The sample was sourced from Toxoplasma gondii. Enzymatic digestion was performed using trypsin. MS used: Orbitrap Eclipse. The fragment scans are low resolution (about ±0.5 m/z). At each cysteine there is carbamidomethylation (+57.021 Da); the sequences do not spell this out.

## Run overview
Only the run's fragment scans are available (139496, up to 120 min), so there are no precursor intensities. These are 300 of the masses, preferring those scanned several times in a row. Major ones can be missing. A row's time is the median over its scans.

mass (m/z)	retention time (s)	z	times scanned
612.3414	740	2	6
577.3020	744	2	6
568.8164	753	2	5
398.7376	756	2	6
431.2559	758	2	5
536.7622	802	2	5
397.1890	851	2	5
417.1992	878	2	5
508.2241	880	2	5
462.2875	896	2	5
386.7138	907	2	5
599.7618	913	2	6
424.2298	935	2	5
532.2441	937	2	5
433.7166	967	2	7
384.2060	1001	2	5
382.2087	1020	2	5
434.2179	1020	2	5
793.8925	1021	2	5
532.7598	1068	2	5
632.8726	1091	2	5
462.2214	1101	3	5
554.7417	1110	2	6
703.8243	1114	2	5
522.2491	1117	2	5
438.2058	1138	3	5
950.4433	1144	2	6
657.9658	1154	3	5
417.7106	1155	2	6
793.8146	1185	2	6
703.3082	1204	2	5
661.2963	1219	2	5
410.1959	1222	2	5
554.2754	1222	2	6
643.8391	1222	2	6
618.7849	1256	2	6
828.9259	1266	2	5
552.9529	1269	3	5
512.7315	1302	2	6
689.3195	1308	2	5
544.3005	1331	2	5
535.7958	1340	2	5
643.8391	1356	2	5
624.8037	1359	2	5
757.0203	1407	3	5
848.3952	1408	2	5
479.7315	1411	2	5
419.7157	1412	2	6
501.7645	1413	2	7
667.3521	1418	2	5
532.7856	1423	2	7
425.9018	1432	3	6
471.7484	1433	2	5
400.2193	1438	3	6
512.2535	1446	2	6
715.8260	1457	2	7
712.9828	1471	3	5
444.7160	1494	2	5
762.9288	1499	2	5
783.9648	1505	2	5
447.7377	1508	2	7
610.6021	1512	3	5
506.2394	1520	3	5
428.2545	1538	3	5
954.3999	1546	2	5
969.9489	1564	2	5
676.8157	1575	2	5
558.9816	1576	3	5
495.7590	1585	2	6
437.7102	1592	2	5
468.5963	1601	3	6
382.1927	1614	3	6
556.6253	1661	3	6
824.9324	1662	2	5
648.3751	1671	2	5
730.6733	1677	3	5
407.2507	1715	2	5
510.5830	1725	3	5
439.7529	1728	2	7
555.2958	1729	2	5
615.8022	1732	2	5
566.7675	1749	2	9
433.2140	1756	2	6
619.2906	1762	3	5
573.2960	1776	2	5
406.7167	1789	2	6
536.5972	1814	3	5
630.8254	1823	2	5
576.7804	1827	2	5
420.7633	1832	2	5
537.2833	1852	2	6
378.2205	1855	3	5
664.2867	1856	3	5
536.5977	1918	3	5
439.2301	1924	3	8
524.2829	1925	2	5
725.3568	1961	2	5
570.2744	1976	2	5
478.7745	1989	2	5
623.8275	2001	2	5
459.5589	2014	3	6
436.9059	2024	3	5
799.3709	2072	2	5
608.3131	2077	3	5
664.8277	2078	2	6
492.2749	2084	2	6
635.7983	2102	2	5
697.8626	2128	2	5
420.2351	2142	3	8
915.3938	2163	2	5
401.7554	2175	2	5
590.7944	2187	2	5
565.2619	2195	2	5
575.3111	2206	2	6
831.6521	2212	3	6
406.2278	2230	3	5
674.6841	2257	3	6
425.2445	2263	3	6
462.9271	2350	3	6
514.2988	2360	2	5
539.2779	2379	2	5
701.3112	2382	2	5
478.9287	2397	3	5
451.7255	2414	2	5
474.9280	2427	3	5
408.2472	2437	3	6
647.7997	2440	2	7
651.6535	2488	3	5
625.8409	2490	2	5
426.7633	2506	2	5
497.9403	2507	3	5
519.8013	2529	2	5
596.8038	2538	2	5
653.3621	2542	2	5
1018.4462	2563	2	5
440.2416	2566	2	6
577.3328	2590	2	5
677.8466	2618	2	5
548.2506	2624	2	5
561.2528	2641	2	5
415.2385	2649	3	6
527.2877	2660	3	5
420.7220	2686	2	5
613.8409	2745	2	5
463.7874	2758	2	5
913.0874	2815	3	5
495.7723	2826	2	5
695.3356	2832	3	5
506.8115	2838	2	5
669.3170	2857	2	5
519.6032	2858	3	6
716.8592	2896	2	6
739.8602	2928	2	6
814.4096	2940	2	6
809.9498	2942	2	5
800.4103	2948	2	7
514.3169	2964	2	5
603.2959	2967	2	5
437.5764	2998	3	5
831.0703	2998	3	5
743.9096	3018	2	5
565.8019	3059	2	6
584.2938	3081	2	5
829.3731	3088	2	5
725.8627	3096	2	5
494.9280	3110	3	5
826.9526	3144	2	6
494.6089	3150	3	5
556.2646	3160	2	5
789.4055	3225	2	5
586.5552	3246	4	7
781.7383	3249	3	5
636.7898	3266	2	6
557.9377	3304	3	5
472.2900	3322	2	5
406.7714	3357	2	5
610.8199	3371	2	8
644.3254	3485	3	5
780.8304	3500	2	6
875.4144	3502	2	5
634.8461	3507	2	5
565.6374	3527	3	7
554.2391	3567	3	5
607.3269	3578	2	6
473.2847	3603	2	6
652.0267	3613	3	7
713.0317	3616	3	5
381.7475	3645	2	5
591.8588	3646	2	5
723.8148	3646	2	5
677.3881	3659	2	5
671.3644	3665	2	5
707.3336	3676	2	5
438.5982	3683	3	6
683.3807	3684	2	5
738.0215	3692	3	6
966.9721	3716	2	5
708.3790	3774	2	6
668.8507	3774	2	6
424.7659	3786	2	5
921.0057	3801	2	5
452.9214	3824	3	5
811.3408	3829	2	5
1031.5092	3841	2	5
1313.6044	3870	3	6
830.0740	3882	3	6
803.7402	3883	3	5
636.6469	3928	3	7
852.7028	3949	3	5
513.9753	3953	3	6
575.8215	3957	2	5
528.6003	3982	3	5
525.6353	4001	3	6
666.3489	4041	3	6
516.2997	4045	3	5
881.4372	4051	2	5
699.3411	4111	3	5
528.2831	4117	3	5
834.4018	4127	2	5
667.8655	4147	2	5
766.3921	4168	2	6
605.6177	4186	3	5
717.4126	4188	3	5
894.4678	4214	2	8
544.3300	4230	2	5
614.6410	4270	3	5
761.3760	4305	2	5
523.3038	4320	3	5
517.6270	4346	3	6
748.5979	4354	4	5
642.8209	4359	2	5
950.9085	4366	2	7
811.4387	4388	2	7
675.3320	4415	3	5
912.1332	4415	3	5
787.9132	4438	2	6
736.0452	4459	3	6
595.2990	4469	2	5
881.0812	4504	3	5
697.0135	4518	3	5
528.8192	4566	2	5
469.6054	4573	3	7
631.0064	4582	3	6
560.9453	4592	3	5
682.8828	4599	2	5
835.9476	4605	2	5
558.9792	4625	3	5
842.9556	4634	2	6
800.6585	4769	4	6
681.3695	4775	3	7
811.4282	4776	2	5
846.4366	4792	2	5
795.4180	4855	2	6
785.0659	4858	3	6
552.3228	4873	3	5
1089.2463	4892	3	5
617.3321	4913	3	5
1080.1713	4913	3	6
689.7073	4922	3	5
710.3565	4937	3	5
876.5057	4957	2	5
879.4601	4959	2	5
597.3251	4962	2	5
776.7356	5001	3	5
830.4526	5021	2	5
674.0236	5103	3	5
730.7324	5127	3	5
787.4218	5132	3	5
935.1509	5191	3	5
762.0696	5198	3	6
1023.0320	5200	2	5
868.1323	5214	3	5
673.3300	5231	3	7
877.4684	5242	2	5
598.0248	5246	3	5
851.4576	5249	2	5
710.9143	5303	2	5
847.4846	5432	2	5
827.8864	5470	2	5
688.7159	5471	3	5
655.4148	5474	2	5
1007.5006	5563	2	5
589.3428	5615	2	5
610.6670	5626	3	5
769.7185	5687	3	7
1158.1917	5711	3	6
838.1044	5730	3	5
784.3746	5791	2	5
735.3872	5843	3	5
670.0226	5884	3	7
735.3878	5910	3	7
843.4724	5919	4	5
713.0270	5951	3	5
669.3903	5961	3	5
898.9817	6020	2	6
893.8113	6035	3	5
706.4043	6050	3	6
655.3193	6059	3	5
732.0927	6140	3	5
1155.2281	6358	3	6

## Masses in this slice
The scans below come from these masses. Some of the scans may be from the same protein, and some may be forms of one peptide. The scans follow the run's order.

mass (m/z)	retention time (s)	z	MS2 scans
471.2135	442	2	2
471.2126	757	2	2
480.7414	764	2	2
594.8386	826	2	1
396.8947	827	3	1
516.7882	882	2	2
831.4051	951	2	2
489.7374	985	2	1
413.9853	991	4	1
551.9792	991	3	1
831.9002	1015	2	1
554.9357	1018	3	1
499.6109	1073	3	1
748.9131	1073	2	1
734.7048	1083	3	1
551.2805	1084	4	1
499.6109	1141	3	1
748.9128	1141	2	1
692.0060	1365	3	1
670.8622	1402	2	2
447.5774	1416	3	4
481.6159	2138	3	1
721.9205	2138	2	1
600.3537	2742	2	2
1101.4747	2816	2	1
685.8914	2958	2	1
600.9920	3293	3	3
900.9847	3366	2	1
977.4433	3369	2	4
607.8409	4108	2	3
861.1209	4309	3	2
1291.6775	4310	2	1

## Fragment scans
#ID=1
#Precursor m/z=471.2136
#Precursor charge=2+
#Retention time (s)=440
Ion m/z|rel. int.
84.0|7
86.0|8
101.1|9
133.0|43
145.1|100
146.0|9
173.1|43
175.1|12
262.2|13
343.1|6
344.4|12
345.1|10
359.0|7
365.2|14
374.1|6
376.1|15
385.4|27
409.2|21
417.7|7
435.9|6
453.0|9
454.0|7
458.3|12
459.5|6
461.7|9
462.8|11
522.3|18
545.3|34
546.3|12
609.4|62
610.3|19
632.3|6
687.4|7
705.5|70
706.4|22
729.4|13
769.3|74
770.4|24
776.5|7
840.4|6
Putative IDs:
- TACSLM(ox)SR, almost certain
Annotated peaks: L/I immonium = 86.0, a2 = 145.1, b2 = 173.1, y1 = 175.1, y2 = 262.2, y6++ = 385.4, y3 = 409.2, y4 = 522.3, y5 = 609.4, y5 isotope = 610.3, y6 = 769.3, y6 isotope = 770.4, y7 = 840.4

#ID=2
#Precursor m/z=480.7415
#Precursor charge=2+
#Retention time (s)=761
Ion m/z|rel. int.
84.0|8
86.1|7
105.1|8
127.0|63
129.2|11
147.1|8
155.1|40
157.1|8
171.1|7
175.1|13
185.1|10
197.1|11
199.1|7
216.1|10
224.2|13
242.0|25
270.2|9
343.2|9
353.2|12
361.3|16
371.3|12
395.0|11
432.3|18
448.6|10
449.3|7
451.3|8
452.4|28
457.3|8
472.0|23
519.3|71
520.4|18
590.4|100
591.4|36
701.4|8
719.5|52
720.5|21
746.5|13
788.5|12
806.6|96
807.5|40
Putative IDs:
- GPSEASAVSR, almost certain
Annotated peaks: a2 = 127.0, b2 = 155.1, y1-H2O = 157.1, y1 = 175.1, b3-H2O = 224.2, b3 = 242.0, a4 = 343.2, b4-H2O = 353.2, y3 = 361.3, b4 = 371.3, y4 = 432.3, y9++ = 452.4, prec-H2O++ = 472.0, y5 = 519.3, y5 isotope = 520.4, y6 = 590.4, y6 isotope = 591.4, y7-H2O = 701.4, y7 = 719.5, y7 isotope = 720.5, y8-H2O = 788.5, y8 = 806.6, y8 isotope = 807.5

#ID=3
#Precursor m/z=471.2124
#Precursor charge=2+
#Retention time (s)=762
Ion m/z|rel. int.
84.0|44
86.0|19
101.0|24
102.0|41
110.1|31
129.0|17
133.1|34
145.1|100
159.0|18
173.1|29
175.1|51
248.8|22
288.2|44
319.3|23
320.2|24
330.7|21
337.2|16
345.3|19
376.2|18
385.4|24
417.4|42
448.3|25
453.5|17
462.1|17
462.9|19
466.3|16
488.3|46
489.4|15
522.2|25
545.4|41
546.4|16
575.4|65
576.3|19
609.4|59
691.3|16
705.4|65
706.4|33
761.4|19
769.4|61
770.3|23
The same precursor as scan 1, but 5 min later. Recurring here: scan 1's b2, y1, y4, y5, y6 and y6++.
Putative IDs:
- TACSLM(ox)SR, almost certain
Annotated peaks: L/I immonium = 86.0, a2 = 145.1, b2 = 173.1, y1 = 175.1, y6++ = 385.4, prec-H2O++ = 462.1, y4 = 522.2, y5 = 609.4, y6 = 769.4, y6 isotope = 770.3

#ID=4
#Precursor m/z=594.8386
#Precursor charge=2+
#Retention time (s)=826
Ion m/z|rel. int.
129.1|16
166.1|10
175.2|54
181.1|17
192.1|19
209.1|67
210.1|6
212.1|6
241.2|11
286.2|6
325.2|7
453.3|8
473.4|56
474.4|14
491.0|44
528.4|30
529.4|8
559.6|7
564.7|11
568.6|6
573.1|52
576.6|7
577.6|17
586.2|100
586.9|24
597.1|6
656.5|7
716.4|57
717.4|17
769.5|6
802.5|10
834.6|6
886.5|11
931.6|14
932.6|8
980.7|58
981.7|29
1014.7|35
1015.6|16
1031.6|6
Putative IDs:
- TRETLDVAKR, almost certain
Annotated peaks: y1 = 175.2, b2-NH3 = 241.2, y2-NH3 = 286.2, y4 = 473.4, y4 isotope = 474.4, prec-H2O++ = 586.2, b6 = 716.4, b6 isotope = 717.4, y7 = 802.5, b8 = 886.5, y8 = 931.6, y8 isotope = 932.6, b9 = 1014.7, b9 isotope = 1015.6

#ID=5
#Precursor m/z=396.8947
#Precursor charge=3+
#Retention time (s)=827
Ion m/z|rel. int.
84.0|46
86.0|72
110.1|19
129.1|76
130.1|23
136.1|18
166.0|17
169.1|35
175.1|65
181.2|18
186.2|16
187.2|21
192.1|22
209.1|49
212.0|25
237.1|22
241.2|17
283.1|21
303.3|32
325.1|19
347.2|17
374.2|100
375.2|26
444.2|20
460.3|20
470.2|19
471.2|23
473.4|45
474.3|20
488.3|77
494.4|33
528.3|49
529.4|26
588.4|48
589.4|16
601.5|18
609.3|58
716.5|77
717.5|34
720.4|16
The same neutral mass as scan 4, at another charge and at about the same time. The peaks in common include that scan's b6, y1 and y4.
Putative IDs:
- TRETLDVAKR, almost certain
Annotated peaks: L/I immonium = 86.0, y1 = 175.1, b2-NH3 = 241.2, y2 = 303.3, y3 = 374.2, y3 isotope = 375.2, b8++ = 444.2, a4 = 460.3, b4-H2O = 470.2, b4-NH3 = 471.2, y4 = 473.4, y4 isotope = 474.3, b4 = 488.3, y5 = 588.4, y5 isotope = 589.4, b5 = 601.5, b6 = 716.5, b6 isotope = 717.5

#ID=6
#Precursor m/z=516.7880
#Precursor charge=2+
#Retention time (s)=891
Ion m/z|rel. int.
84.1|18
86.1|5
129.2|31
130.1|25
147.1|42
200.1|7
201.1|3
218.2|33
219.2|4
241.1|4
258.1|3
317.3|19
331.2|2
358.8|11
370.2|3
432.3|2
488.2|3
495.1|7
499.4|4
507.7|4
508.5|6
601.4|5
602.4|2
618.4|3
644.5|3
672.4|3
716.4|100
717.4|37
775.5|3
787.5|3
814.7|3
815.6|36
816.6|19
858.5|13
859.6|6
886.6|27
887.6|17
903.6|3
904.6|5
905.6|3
Relative to scan 5, this peptide measures about 156.10 Da lighter. The peaks in common include scan 5's b4, b5 and b6. Shifted by that mass: that scan's y2 to 147.1 (y1 here), y3 to 218.2 (y2 here), y4 to 317.3 (y3 here), y5 to 432.3 (y4 here).
Putative IDs:
- TRETLDVAK, almost certain
Annotated peaks: L/I immonium = 86.1, y1-H2O = 129.2, y1 = 147.1, y2-H2O = 200.1, y2 = 218.2, b2-NH3 = 241.1, b2 = 258.1, y3 = 317.3, b6++ = 358.8, b3-NH3 = 370.2, y4 = 432.3, b4 = 488.2, b5 = 601.4, b5 isotope = 602.4, b6 = 716.4, b6 isotope = 717.4, y7 = 775.5, a7 = 787.5, b7 = 815.6, b7 isotope = 816.6, a8 = 858.5, b8 = 886.6, b8 isotope = 887.6

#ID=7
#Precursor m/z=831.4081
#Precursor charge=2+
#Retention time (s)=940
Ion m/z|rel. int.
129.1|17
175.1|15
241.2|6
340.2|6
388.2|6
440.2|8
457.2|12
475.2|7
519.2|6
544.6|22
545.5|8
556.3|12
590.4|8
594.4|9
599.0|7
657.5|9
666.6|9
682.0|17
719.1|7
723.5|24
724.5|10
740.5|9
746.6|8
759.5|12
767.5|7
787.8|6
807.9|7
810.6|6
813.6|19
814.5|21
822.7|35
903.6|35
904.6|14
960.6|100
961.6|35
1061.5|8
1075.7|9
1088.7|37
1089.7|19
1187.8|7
Putative IDs:
- SENGSVKGPSEASAVSR, almost certain
Annotated peaks: y1 = 175.1, b4 = 388.2, b5-H2O = 457.2, b5 = 475.2, b6-H2O = 556.3, y6 = 590.4, y12++ = 594.4, y14-H2O++ = 657.5, y14++ = 666.6, y15++ = 723.5, b8 = 759.5, prec-H2O++ = 822.7, y9 = 903.6, y9 isotope = 904.6, y10 = 960.6, y10 isotope = 961.6, y11 = 1088.7, y11 isotope = 1089.7, y12 = 1187.8

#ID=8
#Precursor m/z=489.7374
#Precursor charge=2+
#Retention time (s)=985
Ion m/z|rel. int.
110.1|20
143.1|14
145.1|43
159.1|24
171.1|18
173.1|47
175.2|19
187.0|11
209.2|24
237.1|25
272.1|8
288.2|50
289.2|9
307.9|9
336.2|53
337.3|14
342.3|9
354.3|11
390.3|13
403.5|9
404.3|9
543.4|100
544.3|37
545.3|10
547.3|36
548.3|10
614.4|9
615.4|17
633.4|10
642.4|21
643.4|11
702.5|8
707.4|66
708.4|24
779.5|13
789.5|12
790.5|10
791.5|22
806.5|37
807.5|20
Putative IDs:
- TAVCGSDLR, almost certain
Annotated peaks: a2 = 145.1, b2 = 173.1, y1 = 175.2, b3 = 272.1, y2 = 288.2, y6++ = 354.3, y5 = 547.3, y5 isotope = 548.3, y6 = 707.4, y6 isotope = 708.4, y7 = 806.5, y7 isotope = 807.5

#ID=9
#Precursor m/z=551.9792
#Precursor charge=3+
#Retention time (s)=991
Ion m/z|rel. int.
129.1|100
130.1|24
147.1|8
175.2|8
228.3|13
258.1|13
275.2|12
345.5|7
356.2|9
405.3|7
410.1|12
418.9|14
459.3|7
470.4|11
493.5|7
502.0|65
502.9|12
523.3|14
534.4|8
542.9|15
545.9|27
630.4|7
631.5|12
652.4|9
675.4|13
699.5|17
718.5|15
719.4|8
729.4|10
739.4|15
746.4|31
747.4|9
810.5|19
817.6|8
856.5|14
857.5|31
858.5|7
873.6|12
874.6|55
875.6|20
Putative IDs:
- RSLLHTQVSADAAKR via the M+1 peak, almost certain
Annotated peaks: a1 = 129.1, y1 = 175.2, b7++ = 418.9, b8-H2O++ = 459.3, b4 = 470.4, prec-H2O+++ = 545.9, y6 = 631.5, y7 = 718.5, y7 isotope = 719.4, y8 = 817.6

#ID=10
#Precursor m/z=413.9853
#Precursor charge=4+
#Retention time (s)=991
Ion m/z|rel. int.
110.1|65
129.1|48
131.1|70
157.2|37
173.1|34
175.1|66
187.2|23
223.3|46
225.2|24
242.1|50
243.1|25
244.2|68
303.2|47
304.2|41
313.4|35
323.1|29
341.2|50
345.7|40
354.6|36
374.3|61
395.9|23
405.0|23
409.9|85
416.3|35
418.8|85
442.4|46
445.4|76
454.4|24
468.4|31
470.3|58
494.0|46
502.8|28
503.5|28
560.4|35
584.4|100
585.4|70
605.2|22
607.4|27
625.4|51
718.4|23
Putative IDs:
- RSLLHTQVSADAAKR, almost certain
Annotated peaks: H immonium = 110.1, a1 = 129.1, y1 = 175.1, b2 = 244.2, y2 = 303.2, y3 = 374.3, b7++ = 418.8, y4 = 445.4, b8++ = 468.4, b4 = 470.3, b9-H2O++ = 502.8, y5 = 560.4, b11++ = 605.2, b5 = 607.4, y7 = 718.4

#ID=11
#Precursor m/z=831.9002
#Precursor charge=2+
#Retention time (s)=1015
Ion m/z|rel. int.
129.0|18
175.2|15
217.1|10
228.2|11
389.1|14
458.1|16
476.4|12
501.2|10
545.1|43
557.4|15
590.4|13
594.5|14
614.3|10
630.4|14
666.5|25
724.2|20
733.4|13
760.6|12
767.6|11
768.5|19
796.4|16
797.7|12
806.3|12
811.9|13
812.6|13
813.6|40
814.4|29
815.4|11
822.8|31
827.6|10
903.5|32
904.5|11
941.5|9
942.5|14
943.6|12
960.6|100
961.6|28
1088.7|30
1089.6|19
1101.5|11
Relative to scan 7, this peptide measures about 0.98 Da heavier. Shared peaks include that scan's y1, y6, y9, y10, y11, y12++ and y14++.
Putative IDs:
- SEN(deam)GSVKGPSEASAVSR, almost certain
Annotated peaks: y1 = 175.2, b2 = 217.1, b4 = 389.1, y5-H2O = 501.2, y11++ = 545.1, b6-H2O = 557.4, y6 = 590.4, y12++ = 594.5, y14++ = 666.5, y15++ = 724.2, prec-H2O++ = 822.8, y9 = 903.5, y9 isotope = 904.5, y10-H2O = 942.5, y10 = 960.6, y10 isotope = 961.6, y11 = 1088.7, y11 isotope = 1089.6

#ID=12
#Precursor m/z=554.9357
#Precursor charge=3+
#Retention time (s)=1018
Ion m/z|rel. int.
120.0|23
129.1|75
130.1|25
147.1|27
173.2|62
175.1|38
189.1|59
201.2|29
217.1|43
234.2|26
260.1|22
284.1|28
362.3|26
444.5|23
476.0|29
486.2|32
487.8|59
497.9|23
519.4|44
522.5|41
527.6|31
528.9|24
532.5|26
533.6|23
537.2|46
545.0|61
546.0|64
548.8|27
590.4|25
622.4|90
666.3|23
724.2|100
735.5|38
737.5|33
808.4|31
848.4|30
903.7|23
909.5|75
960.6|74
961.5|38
Same neutral mass as scan 11, at another charge and at about the same time. Shared peaks include that scan's b2, y1, y6, y9, y10, y11++, y14++ and y15++.
Putative IDs:
- SEN(deam)GSVKGPSEASAVSR, almost certain
Annotated peaks: y1 = 175.1, a2 = 189.1, b2 = 217.1, y5++ = 260.1, b5 = 476.0, y5 = 519.4, b11++ = 537.2, y11++ = 545.0, y6 = 590.4, y14++ = 666.3, y15++ = 724.2, y9 = 903.7, y10 = 960.6, y10 isotope = 961.5

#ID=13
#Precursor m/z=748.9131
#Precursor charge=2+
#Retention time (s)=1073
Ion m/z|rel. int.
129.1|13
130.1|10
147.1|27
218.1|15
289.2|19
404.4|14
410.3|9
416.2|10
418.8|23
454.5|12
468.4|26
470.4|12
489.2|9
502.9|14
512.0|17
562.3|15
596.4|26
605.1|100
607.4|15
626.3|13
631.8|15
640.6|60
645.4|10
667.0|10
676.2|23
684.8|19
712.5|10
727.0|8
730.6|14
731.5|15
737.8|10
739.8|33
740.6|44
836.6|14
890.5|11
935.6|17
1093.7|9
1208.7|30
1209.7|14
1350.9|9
Relative to scan 10, this peptide measures about 156.10 Da lighter. Shared peaks include that scan's b4, b5, b7++, b8++ and b11++. Moved by the same mass: that scan's y2 to 147.1 (y1 here), y3 to 218.1 (y2 here), y4 to 289.2 (y3 here), y5 to 404.4 (y4 here), y7 to 562.3 (y6 here).
Putative IDs:
- RSLLHTQVSADAAK, almost certain
Annotated peaks: a1 or y1-H2O = 129.1, y1 = 147.1, y2 = 218.1, y3 = 289.2, y4 = 404.4, b7++ = 418.8, b8++ = 468.4, b4 = 470.4, b9++ = 512.0, y6 = 562.3, b11++ = 605.1, b5 = 607.4, b12++ = 640.6, prec-H2O++ = 739.8, b7 = 836.6, y9 = 890.5, b8 = 935.6, b10 = 1093.7, b11 = 1208.7, b11 isotope = 1209.7

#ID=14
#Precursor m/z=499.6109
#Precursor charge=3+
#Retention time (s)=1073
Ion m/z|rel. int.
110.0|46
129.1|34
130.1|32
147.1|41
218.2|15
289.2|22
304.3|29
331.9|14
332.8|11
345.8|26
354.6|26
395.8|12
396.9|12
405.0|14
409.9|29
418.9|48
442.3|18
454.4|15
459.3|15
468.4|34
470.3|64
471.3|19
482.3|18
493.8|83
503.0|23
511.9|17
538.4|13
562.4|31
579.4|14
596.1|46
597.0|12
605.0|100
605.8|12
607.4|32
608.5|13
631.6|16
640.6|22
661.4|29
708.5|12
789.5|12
The same neutral mass as scan 13, in a different charge state and at about the same time. Recurring here: that scan's b8++, b9++, b11++, b12++, y1, y2, y3 and y6.
Putative IDs:
- RSLLHTQVSADAAK, almost certain
Annotated peaks: H immonium = 110.0, y1-H2O or a1 = 129.1, y1 = 147.1, y2 = 218.2, y3 = 289.2, b5++ = 304.3, b7-H2O++ = 409.9, b7++ or y12+++ = 418.9, b8-H2O++ = 459.3, b8++ = 468.4, b4 = 470.3, b4 isotope = 471.3, prec-H2O+++ = 493.8, b9-H2O++ = 503.0, b9++ = 511.9, b10-H2O++ = 538.4, y6 = 562.4, a5 = 579.4, b11++ = 605.0, b5 = 607.4, b5 isotope = 608.5, b12-H2O++ = 631.6, b12++ = 640.6, y7 = 661.4, b6 = 708.5, y8 = 789.5

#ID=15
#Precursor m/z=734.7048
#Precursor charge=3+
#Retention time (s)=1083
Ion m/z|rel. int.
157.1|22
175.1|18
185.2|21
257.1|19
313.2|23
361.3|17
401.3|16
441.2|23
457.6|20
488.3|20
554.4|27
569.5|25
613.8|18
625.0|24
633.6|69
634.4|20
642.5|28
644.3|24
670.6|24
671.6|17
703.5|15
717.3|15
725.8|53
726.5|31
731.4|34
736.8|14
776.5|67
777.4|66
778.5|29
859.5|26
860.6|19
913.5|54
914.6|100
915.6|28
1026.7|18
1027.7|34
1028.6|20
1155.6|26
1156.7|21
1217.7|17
Putative IDs:
- KADKQVESVGATEQSGVSPER, highly likely
Annotated peaks: y1-H2O = 157.1, y1 = 175.1, y3 = 401.3, y4 = 488.3, b5-NH3 = 554.4, y5-H2O = 569.5, b19+++ = 633.6, a6 = 642.5, y6 = 644.3, b6 = 670.6, y7 = 731.4, b14++ = 736.8, y8 = 859.5, y12 = 1217.7

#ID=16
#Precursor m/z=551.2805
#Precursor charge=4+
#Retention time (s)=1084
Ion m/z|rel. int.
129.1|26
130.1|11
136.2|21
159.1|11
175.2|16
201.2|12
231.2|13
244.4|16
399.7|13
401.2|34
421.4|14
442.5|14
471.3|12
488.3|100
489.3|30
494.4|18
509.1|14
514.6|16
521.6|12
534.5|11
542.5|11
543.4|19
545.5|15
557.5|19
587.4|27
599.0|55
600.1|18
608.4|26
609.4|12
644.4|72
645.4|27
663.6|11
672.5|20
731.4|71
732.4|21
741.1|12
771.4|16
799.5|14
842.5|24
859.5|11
Same neutral mass as scan 15, at another charge and at about the same time. Recurring here: that scan's y1, y3, y4, y6, y7 and y8.
Putative IDs:
- KADKQVESVGATEQSGVSPER, almost certain
Annotated peaks: y1 = 175.2, y3++ = 201.2, y3 = 401.2, y4-NH3 = 471.3, y4 = 488.3, y4 isotope = 489.3, a5 = 543.4, y10++ = 545.5, b11++ = 557.5, y5 = 587.4, b12-H2O++ = 599.0, y6 = 644.4, y6 isotope = 645.4, b13-H2O++ = 663.6, b13++ = 672.5, y7 = 731.4, y7 isotope = 732.4, b7 = 799.5, y8 = 859.5

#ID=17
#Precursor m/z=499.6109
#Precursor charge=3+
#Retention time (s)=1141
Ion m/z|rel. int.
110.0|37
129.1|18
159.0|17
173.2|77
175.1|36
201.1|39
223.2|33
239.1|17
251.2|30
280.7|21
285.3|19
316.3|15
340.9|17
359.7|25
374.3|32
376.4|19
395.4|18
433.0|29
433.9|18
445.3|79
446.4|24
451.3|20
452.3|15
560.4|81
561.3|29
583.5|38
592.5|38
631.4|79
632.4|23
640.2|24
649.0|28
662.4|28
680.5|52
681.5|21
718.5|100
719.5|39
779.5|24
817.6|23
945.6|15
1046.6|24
Against scan 10, this peptide measures about 156.10 Da lighter. Shared peaks include that scan's y1, y3, y4, y5 and y7. Moved by the same mass, divided by the ion's charge: that scan's b5 to 451.3 (b4 here), b7++ to 340.9 (b6++ here).
Putative IDs:
- SLLHTQVSADAAKR, almost certain
Annotated peaks: H immonium = 110.0, a2 = 173.2, y1 = 175.1, b2 = 201.1, y4++ = 223.2, y5++ = 280.7, y2-H2O = 285.3, y6++ or y9+++ = 316.3, b6++ = 340.9, y7++ = 359.7, y3 = 374.3, y11+++ = 395.4, y12+++ = 433.0, y4 = 445.3, y4 isotope = 446.4, b4 = 451.3, y5 = 560.4, y5 isotope = 561.3, y11++ = 592.5, y6 = 631.4, y6 isotope = 632.4, y12++ = 649.0, b6 = 680.5, b6 isotope = 681.5, y7 = 718.5, y7 isotope = 719.5, b7 = 779.5, y8 = 817.6, y9 = 945.6, y10 = 1046.6

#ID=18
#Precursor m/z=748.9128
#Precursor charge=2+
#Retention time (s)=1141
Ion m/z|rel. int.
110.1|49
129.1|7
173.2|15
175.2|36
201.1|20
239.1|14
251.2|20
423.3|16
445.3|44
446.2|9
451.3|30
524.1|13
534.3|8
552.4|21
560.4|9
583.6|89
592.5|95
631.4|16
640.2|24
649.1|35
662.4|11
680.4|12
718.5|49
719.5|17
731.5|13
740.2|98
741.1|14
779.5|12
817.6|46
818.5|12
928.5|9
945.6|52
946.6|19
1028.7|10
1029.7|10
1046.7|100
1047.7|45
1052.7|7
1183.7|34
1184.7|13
Same neutral mass as scan 17, in a different charge state and at about the same time. Recurring here: that scan's y5, y6, y7, y8, y9, y10, y11++ and y12++.
Putative IDs:
- SLLHTQVSADAAKR, almost certain
Annotated peaks: H immonium = 110.1, a2 = 173.2, y1 = 175.2, b2 = 201.1, a4 = 423.3, y4 = 445.3, y4 isotope = 446.2, b4 = 451.3, y10++ = 524.1, b5-H2O = 534.3, b5 = 552.4, y5 = 560.4, y11-H2O++ = 583.6, y11++ = 592.5, y6 = 631.4, y12-H2O++ = 640.2, y12++ = 649.1, b6-H2O = 662.4, b6 = 680.4, y7 = 718.5, y7 isotope = 719.5, prec-H2O++ = 740.2, b7 = 779.5, y8 = 817.6, y8 isotope = 818.5, y9-NH3 = 928.5, y9 = 945.6, y9 isotope = 946.6, y10-H2O = 1028.7, y10-NH3 = 1029.7, y10 = 1046.7, y10 isotope = 1047.7, b10 = 1052.7, y11 = 1183.7, y11 isotope = 1184.7

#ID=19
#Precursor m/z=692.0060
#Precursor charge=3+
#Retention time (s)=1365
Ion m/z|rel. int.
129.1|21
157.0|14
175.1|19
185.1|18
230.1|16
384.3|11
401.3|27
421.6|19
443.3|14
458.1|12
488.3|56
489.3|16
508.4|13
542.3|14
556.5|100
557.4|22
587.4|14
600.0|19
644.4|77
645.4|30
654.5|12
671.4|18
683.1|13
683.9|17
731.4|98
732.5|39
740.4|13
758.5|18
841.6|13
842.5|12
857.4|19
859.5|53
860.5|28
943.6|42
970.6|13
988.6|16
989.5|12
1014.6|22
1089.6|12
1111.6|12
Against scan 15, this peptide measures about 128.10 Da lighter. The peaks in common include scan 15's y1, y3, y4, y6, y7 and y8. Shifted by that mass: that scan's b6 to 542.3 (b5 here), y12 to 1089.6 (y10 here).
Putative IDs:
- ADKQVESVGATEQSGVSPER, almost certain
Annotated peaks: y1 = 175.1, y3-NH3 = 384.3, y3 = 401.3, b4 = 443.3, b9++ = 458.1, y4 = 488.3, y4 isotope = 489.3, b5 = 542.3, y5 = 587.4, y6 = 644.4, y6 isotope = 645.4, b6 = 671.4, y7 = 731.4, y7 isotope = 732.5, b7-H2O = 740.4, b7 = 758.5, y8-H2O = 841.6, b8 = 857.4, y8 = 859.5, y8 isotope = 860.5, y9-H2O = 970.6, y9 = 988.6, y9 isotope = 989.5, y10 = 1089.6

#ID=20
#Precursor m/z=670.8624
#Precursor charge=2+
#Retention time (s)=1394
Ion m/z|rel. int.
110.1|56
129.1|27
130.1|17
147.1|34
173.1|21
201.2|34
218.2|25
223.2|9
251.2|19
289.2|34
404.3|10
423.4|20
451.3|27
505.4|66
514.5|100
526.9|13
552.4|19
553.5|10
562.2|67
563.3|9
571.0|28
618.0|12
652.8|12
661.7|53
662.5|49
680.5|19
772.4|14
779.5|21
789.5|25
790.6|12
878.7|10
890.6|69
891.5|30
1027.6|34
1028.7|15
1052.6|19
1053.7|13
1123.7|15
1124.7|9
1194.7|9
Against scan 14, the neutral mass is about 156.10 Da lighter. Recurring here: scan 14's y1, y2, y3, y6 and y8. Moved by the same mass, divided by the ion's charge: that scan's b5 to 451.3 (b4 here), b6 to 552.4 (b5 here), b11++ to 526.9 (b10++ here).
Putative IDs:
- SLLHTQVSADAAK, almost certain
Annotated peaks: H immonium = 110.1, y1-H2O = 129.1, y1 = 147.1, a2 = 173.1, b2 = 201.2, y2 = 218.2, y3 = 289.2, y4 = 404.3, a4 = 423.4, b4 = 451.3, y10++ = 514.5, b10++ = 526.9, b5 = 552.4, y6 = 562.2, y6 isotope = 563.3, y11++ = 571.0, b6 = 680.5, y8-NH3 = 772.4, b7 = 779.5, y8 = 789.5, y8 isotope = 790.6, y9 = 890.6, y9 isotope = 891.5, y10 = 1027.6, y10 isotope = 1028.7, b10 = 1052.6, b10 isotope = 1053.7, b11 = 1123.7, b11 isotope = 1124.7, b12 = 1194.7

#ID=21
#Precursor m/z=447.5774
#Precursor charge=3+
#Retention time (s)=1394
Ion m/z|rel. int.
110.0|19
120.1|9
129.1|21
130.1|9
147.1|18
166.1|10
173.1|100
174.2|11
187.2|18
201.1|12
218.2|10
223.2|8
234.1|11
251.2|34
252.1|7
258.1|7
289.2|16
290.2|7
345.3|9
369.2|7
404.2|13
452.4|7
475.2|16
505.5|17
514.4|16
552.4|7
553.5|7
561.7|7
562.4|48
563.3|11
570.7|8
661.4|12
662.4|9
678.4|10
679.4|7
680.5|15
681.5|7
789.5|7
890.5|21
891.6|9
The same neutral mass as scan 20, in a different charge state and at about the same time. Shared peaks include that scan's y1, y2, y3, y4, y8, y9, y10++ and y11++.
Putative IDs:
- SLLHTQVSADAAK, almost certain
Annotated peaks: H immonium = 110.0, y1-H2O = 129.1, y1 = 147.1, a2 = 173.1, b2 = 201.1, y2 = 218.2, y3 = 289.2, y4 = 404.2, y5 = 475.2, y10-H2O++ = 505.5, y10++ = 514.4, b5 = 552.4, b11-H2O++ = 553.5, y6 or b11++ = 562.4, y11++ = 570.7, y7 = 661.4, b6 = 680.5, b6 isotope = 681.5, y8 = 789.5, y9 = 890.5, y9 isotope = 891.6

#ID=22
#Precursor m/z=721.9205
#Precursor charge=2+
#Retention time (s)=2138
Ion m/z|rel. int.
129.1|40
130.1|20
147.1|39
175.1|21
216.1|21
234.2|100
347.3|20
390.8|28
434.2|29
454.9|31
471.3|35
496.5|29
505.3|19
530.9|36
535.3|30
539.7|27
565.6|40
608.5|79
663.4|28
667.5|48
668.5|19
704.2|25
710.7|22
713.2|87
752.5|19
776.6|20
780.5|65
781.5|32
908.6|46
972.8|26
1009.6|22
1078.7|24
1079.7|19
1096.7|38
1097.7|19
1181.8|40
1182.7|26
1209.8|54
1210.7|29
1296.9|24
Putative IDs:
- SRLNPVIQTSLSK, almost certain
Annotated peaks: y1-H2O = 129.1, y1 = 147.1, a2 or y2-H2O = 216.1, y2 = 234.2, y3 = 347.3, b7++ = 390.8, y4 = 434.2, b8++ = 454.9, b4 = 471.3, b9++ = 505.3, y5 = 535.3, y6 = 663.4, b6 = 667.5, b6 isotope = 668.5, prec-H2O++ = 713.2, a7 = 752.5, y7 = 776.6, b7 = 780.5, b7 isotope = 781.5, b8 = 908.6, y9 = 972.8, b9 = 1009.6, b10-H2O = 1078.7, b10 = 1096.7, b10 isotope = 1097.7, b11 = 1209.8, b11 isotope = 1210.7, b12 = 1296.9

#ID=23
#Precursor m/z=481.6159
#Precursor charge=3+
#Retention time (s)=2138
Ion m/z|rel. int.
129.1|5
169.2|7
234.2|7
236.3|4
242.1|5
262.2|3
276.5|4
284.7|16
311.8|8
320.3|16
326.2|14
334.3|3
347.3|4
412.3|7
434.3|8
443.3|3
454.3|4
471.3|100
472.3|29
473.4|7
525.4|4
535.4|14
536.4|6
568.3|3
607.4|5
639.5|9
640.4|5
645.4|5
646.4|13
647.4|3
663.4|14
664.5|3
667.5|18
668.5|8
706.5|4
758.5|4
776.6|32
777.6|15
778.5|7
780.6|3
Same neutral mass as scan 22, at another charge and at about the same time. The peaks in common include scan 22's b6, b7, y2, y3, y4, y5, y6 and y7.
Putative IDs:
- SRLNPVIQTSLSK, almost certain
Annotated peaks: y1-H2O = 129.1, y2 = 234.2, b4++ = 236.3, b5++ = 284.7, b6++ = 334.3, y3 = 347.3, y4 = 434.3, b4-NH3 = 454.3, b4 = 471.3, b4 isotope = 472.3, y5 = 535.4, y5 isotope = 536.4, b5 = 568.3, a6 = 639.5, y6-H2O = 645.4, y6-NH3 = 646.4, y6-NH3 isotope = 647.4, y6 = 663.4, y6 isotope = 664.5, b6 = 667.5, b6 isotope = 668.5, y7-H2O = 758.5, y7 = 776.6, y7 isotope = 777.6, b7 = 780.6

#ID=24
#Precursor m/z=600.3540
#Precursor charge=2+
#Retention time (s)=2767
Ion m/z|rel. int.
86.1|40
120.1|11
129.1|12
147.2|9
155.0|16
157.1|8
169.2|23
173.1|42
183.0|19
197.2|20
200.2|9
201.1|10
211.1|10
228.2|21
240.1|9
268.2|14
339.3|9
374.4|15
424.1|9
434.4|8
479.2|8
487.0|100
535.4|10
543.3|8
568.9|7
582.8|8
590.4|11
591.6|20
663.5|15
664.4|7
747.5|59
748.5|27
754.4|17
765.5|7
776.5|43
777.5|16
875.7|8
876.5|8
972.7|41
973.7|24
Compared with scan 23, this peptide measures about 243.13 Da lighter. The peaks in common include that scan's y4, y5, y6 and y7. Moved by the same mass: that scan's b4 to 228.2 (b2 here).
Putative IDs:
- LNPVIQTSLSK, almost certain
Annotated peaks: y1-H2O = 129.1, y1 = 147.2, a2 = 200.2, b2-NH3 = 211.1, b2 = 228.2, y5++ = 268.2, y4 = 434.4, y9++ = 487.0, y5 = 535.4, prec-H2O++ = 591.6, y6 = 663.5, y6 isotope = 664.4, y7 = 776.5, y7 isotope = 777.5, y8 = 875.7, y9 = 972.7, y9 isotope = 973.7

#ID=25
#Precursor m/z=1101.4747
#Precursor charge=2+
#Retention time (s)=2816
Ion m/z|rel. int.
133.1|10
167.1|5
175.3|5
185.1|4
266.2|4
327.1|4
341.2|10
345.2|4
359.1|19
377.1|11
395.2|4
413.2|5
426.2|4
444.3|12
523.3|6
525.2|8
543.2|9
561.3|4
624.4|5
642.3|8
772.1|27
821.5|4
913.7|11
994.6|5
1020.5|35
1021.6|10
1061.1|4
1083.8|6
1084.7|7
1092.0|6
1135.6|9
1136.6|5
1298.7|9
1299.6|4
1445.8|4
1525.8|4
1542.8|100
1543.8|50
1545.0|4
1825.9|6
Putative IDs:
- ESCPSVPFYDGACCKPTAR, almost certain
Annotated peaks: y1 = 175.3, b3-H2O = 359.1, b3 = 377.1, y4-H2O = 426.2, y4 = 444.3, b5-H2O = 543.2, b5 = 561.3, b6-H2O = 642.3, y13++ = 772.1, y14++ = 821.5, y16++ = 913.7, y9 = 1020.5, y9 isotope = 1021.6, y10 = 1135.6, y10 isotope = 1136.6, y11 = 1298.7, y11 isotope = 1299.6, y12 = 1445.8, y13-NH3 = 1525.8, y13 = 1542.8, y13 isotope = 1543.8, y16 = 1825.9

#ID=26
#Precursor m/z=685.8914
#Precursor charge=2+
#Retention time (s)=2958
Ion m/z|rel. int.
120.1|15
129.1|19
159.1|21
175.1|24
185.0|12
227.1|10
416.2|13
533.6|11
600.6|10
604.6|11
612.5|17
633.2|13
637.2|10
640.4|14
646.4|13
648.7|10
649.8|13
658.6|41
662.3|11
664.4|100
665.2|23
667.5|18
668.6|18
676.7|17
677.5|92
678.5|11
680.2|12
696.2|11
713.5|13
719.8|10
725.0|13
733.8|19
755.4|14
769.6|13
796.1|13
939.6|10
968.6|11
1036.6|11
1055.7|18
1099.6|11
Putative IDs:
- RDSGALLPSSLVR, highly likely
Annotated peaks: a1 = 129.1, y1 = 175.1, b4 = 416.2, y6-H2O = 640.4, y6 = 658.6, b7 = 713.5, y11 = 1099.6

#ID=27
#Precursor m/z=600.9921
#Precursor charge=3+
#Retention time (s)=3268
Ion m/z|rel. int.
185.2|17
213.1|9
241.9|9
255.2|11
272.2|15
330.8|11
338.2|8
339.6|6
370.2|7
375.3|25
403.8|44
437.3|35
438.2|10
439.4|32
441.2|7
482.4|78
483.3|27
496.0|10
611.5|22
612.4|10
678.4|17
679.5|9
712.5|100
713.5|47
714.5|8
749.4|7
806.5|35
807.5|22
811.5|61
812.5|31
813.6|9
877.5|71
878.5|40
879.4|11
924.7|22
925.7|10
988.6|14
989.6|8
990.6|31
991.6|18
Putative IDs:
- HAEVPSGAGALVTEPIPR, almost certain
Annotated peaks: y4++ = 241.9, y2-NH3 = 255.2, y2 = 272.2, b3 = 338.2, b7++ = 339.6, b8++ = 375.3, b9++ = 403.8, b4 = 437.3, b4 isotope = 438.2, b10++ = 439.4, y4 = 482.4, y4 isotope = 483.3, b11++ = 496.0, y5 = 611.5, y5 isotope = 612.4, b7 = 678.4, b7 isotope = 679.5, y6 = 712.5, y6 isotope = 713.5, b8 = 749.4, b9 = 806.5, b9 isotope = 807.5, y7 = 811.5, y7 isotope = 812.5, b10 = 877.5, b10 isotope = 878.5, y8 = 924.7, y8 isotope = 925.7, b11 = 990.6, b11 isotope = 991.6

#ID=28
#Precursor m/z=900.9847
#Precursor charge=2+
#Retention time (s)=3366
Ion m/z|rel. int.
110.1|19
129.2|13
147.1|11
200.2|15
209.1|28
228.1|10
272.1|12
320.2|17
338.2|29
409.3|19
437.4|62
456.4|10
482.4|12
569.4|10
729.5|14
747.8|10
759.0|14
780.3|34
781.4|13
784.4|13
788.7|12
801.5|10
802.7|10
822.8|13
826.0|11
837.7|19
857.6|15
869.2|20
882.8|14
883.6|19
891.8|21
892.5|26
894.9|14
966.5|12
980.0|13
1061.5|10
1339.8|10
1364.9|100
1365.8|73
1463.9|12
Same neutral mass as scan 27, in a different charge state, but 2 min later. Recurring here: scan 27's b3, b4, y2 and y4.
Putative IDs:
- HAEVPSGAGALVTEPIPR, highly likely
Annotated peaks: b2 = 209.1, y2 = 272.1, b3-H2O = 320.2, b3 = 338.2, a4 = 409.3, b4 = 437.4, y4 = 482.4, prec-H2O++ = 891.8, y14 = 1364.9, y14 isotope = 1365.8, y15 = 1463.9

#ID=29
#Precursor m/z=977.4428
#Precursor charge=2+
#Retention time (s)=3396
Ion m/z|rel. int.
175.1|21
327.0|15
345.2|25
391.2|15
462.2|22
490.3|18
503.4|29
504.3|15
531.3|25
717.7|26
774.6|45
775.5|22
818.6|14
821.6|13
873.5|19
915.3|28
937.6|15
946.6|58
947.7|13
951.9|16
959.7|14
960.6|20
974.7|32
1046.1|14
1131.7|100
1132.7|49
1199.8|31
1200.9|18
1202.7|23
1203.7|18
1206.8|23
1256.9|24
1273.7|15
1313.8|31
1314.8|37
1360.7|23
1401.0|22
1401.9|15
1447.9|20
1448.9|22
Putative IDs:
- GGDNYSSAAPSEISDGLTGR, highly likely
Annotated peaks: y1 = 175.1, b5-NH3 = 490.3, y5 = 503.4, y8 = 818.6, y11 = 1131.7, y11 isotope = 1132.7, y12 = 1202.7, y12 isotope = 1203.7, y13 = 1273.7, y14 = 1360.7, y15 = 1447.9, y15 isotope = 1448.9

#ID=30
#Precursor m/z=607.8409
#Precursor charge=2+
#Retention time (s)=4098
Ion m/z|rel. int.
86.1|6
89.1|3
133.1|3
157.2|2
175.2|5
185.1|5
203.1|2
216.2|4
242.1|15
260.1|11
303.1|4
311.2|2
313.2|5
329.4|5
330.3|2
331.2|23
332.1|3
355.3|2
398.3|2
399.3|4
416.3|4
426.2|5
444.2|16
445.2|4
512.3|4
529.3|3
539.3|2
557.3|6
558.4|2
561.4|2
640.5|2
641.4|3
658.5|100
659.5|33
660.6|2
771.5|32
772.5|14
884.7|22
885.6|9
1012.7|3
Against scan 26, this peptide measures about 156.10 Da lighter. The peaks in common include that scan's y6. Moved by the same mass: scan 26's b4 to 260.1 (b3 here), b7 to 557.3 (b6 here).
Putative IDs:
- DSGALLPSSLVR, almost certain
Annotated peaks: L/I immonium = 86.1, y1-H2O = 157.2, b2-H2O = 185.1, b2 = 203.1, b3-H2O = 242.1, b3 = 260.1, a4 = 303.1, b4-H2O = 313.2, b4 = 331.2, a5 = 416.3, b5-H2O = 426.2, b5 = 444.2, b5 isotope = 445.2, a6 = 529.3, b6-H2O = 539.3, b6 = 557.3, b6 isotope = 558.4, y5 = 561.4, y6-H2O = 640.5, y6-NH3 = 641.4, y6 = 658.5, y6 isotope = 659.5, y7 = 771.5, y7 isotope = 772.5, y8 = 884.7, y8 isotope = 885.6, y10 = 1012.7

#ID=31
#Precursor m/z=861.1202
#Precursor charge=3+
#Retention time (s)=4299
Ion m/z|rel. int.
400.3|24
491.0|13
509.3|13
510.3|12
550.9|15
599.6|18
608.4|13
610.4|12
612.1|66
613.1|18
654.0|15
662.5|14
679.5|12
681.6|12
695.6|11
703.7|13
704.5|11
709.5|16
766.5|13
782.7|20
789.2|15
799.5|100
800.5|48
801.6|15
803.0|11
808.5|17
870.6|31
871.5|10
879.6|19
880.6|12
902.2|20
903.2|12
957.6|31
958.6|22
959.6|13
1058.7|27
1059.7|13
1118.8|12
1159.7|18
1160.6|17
Putative IDs:
- LSPPSGAVVASLTGNATTSAPSGVQSPK, highly likely
Annotated peaks: y8++ = 400.3, b7 = 610.4, b8 = 709.5, y8 = 799.5, y8 isotope = 800.5, b9 or y17++ = 808.5, y9 = 870.6, y9 isotope = 871.5, b10 = 879.6, b10 isotope = 880.6, y10 = 957.6, y10 isotope = 958.6, y11 = 1058.7, y11 isotope = 1059.7, y12 = 1159.7

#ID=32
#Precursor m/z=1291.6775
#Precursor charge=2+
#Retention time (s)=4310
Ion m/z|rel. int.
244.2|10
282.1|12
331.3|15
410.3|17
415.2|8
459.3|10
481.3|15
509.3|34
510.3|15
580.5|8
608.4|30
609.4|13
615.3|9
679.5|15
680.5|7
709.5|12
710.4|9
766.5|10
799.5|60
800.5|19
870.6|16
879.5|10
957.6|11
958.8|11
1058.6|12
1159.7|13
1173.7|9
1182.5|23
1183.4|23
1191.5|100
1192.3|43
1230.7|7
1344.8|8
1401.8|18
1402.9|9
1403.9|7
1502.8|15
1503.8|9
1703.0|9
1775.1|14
Putative IDs:
- LSPPSGAVVASLTGNATTSAPSGVQSPK via the M+1 peak, almost certain
Annotated peaks: y2 = 244.2, y3 = 331.3, y4 = 459.3, y6 = 615.3, b8 = 709.5, y8 = 799.5, y8 isotope = 800.5, y9 = 870.6, b10 = 879.5, y10 = 957.6, y11 = 1058.6, y12 = 1159.7, y26++ = 1191.5, y13 = 1230.7, y14 = 1344.8, y15 = 1401.8, y15 isotope = 1402.9, y16 = 1502.8, y16 isotope = 1503.8, y18 = 1703.0

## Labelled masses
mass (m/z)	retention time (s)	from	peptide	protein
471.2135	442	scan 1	TACSLM(ox)SR	Uncharacterized protein (A0A7J6JWB3)
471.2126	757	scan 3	TACSLM(ox)SR	Uncharacterized protein (A0A7J6JWB3)
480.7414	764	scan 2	GPSEASAVSR	Uncharacterized protein (A0A7J6JWB3)
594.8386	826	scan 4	TRETLDVAKR	Uncharacterized protein (A0A7J6JWB3)
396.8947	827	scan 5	TRETLDVAKR	Uncharacterized protein (A0A7J6JWB3)
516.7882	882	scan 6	TRETLDVAK	Uncharacterized protein (A0A7J6JWB3)
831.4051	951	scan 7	SENGSVKGPSEASAVSR	Uncharacterized protein (A0A7J6JWB3)
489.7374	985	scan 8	TAVCGSDLR	Uncharacterized protein (A0A7J6JWB3)
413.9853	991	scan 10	RSLLHTQVSADAAKR	Uncharacterized protein (A0A7J6JWB3)
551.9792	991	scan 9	RSLLHTQVSADAAKR via the M+1 peak	Uncharacterized protein (A0A7J6JWB3)
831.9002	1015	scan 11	SEN(deam)GSVKGPSEASAVSR	Uncharacterized protein (A0A7J6JWB3)
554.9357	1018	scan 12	SEN(deam)GSVKGPSEASAVSR	Uncharacterized protein (A0A7J6JWB3)
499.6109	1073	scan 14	RSLLHTQVSADAAK	Uncharacterized protein (A0A7J6JWB3)
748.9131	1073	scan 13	RSLLHTQVSADAAK	Uncharacterized protein (A0A7J6JWB3)
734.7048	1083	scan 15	KADKQVESVGATEQSGVSPER	Uncharacterized protein (A0A7J6JWB3)
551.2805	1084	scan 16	KADKQVESVGATEQSGVSPER	Uncharacterized protein (A0A7J6JWB3)
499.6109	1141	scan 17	SLLHTQVSADAAKR	Uncharacterized protein (A0A7J6JWB3)
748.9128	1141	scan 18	SLLHTQVSADAAKR	Uncharacterized protein (A0A7J6JWB3)
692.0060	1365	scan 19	ADKQVESVGATEQSGVSPER	Uncharacterized protein (A0A7J6JWB3)
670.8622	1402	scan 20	SLLHTQVSADAAK	Uncharacterized protein (A0A7J6JWB3)
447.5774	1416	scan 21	SLLHTQVSADAAK	Uncharacterized protein (A0A7J6JWB3)
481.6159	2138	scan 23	SRLNPVIQTSLSK	Uncharacterized protein (A0A7J6JWB3)
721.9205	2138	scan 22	SRLNPVIQTSLSK	Uncharacterized protein (A0A7J6JWB3)
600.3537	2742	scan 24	LNPVIQTSLSK	Uncharacterized protein (A0A7J6JWB3)
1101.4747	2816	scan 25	ESCPSVPFYDGACCKPTAR	Uncharacterized protein (A0A7J6JWB3)
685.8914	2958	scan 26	RDSGALLPSSLVR	Uncharacterized protein (A0A7J6JWB3)
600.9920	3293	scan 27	HAEVPSGAGALVTEPIPR	Uncharacterized protein (A0A7J6JWB3)
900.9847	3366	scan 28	HAEVPSGAGALVTEPIPR	Uncharacterized protein (A0A7J6JWB3)
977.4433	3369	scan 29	GGDNYSSAAPSEISDGLTGR	Uncharacterized protein (A0A7J6JWB3)
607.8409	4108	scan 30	DSGALLPSSLVR	Uncharacterized protein (A0A7J6JWB3)
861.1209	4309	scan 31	LSPPSGAVVASLTGNATTSAPSGVQSPK	Uncharacterized protein (A0A7J6JWB3)
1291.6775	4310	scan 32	LSPPSGAVVASLTGNATTSAPSGVQSPK via the M+1 peak	Uncharacterized protein (A0A7J6JWB3)

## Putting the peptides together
- Scans 1, 2, 3, 4, 5, 6, 7, 8, 9, 10, 11, 12, 13, 14, 15, 16, 17, 18, 19, 20, 21, 22, 23, 24, 25, 26, 27, 28, 29, 30, 31 and 32: 20 peptides of Uncharacterized protein (TGRH88_064090, A0A7J6JWB3). These scans cover residues 652-660, 675-702, 712-732, 964-1017, 1025-1045, 1050-1069, 1092-1106, 1133-1145 and 1156-1165 of its 1193 residues.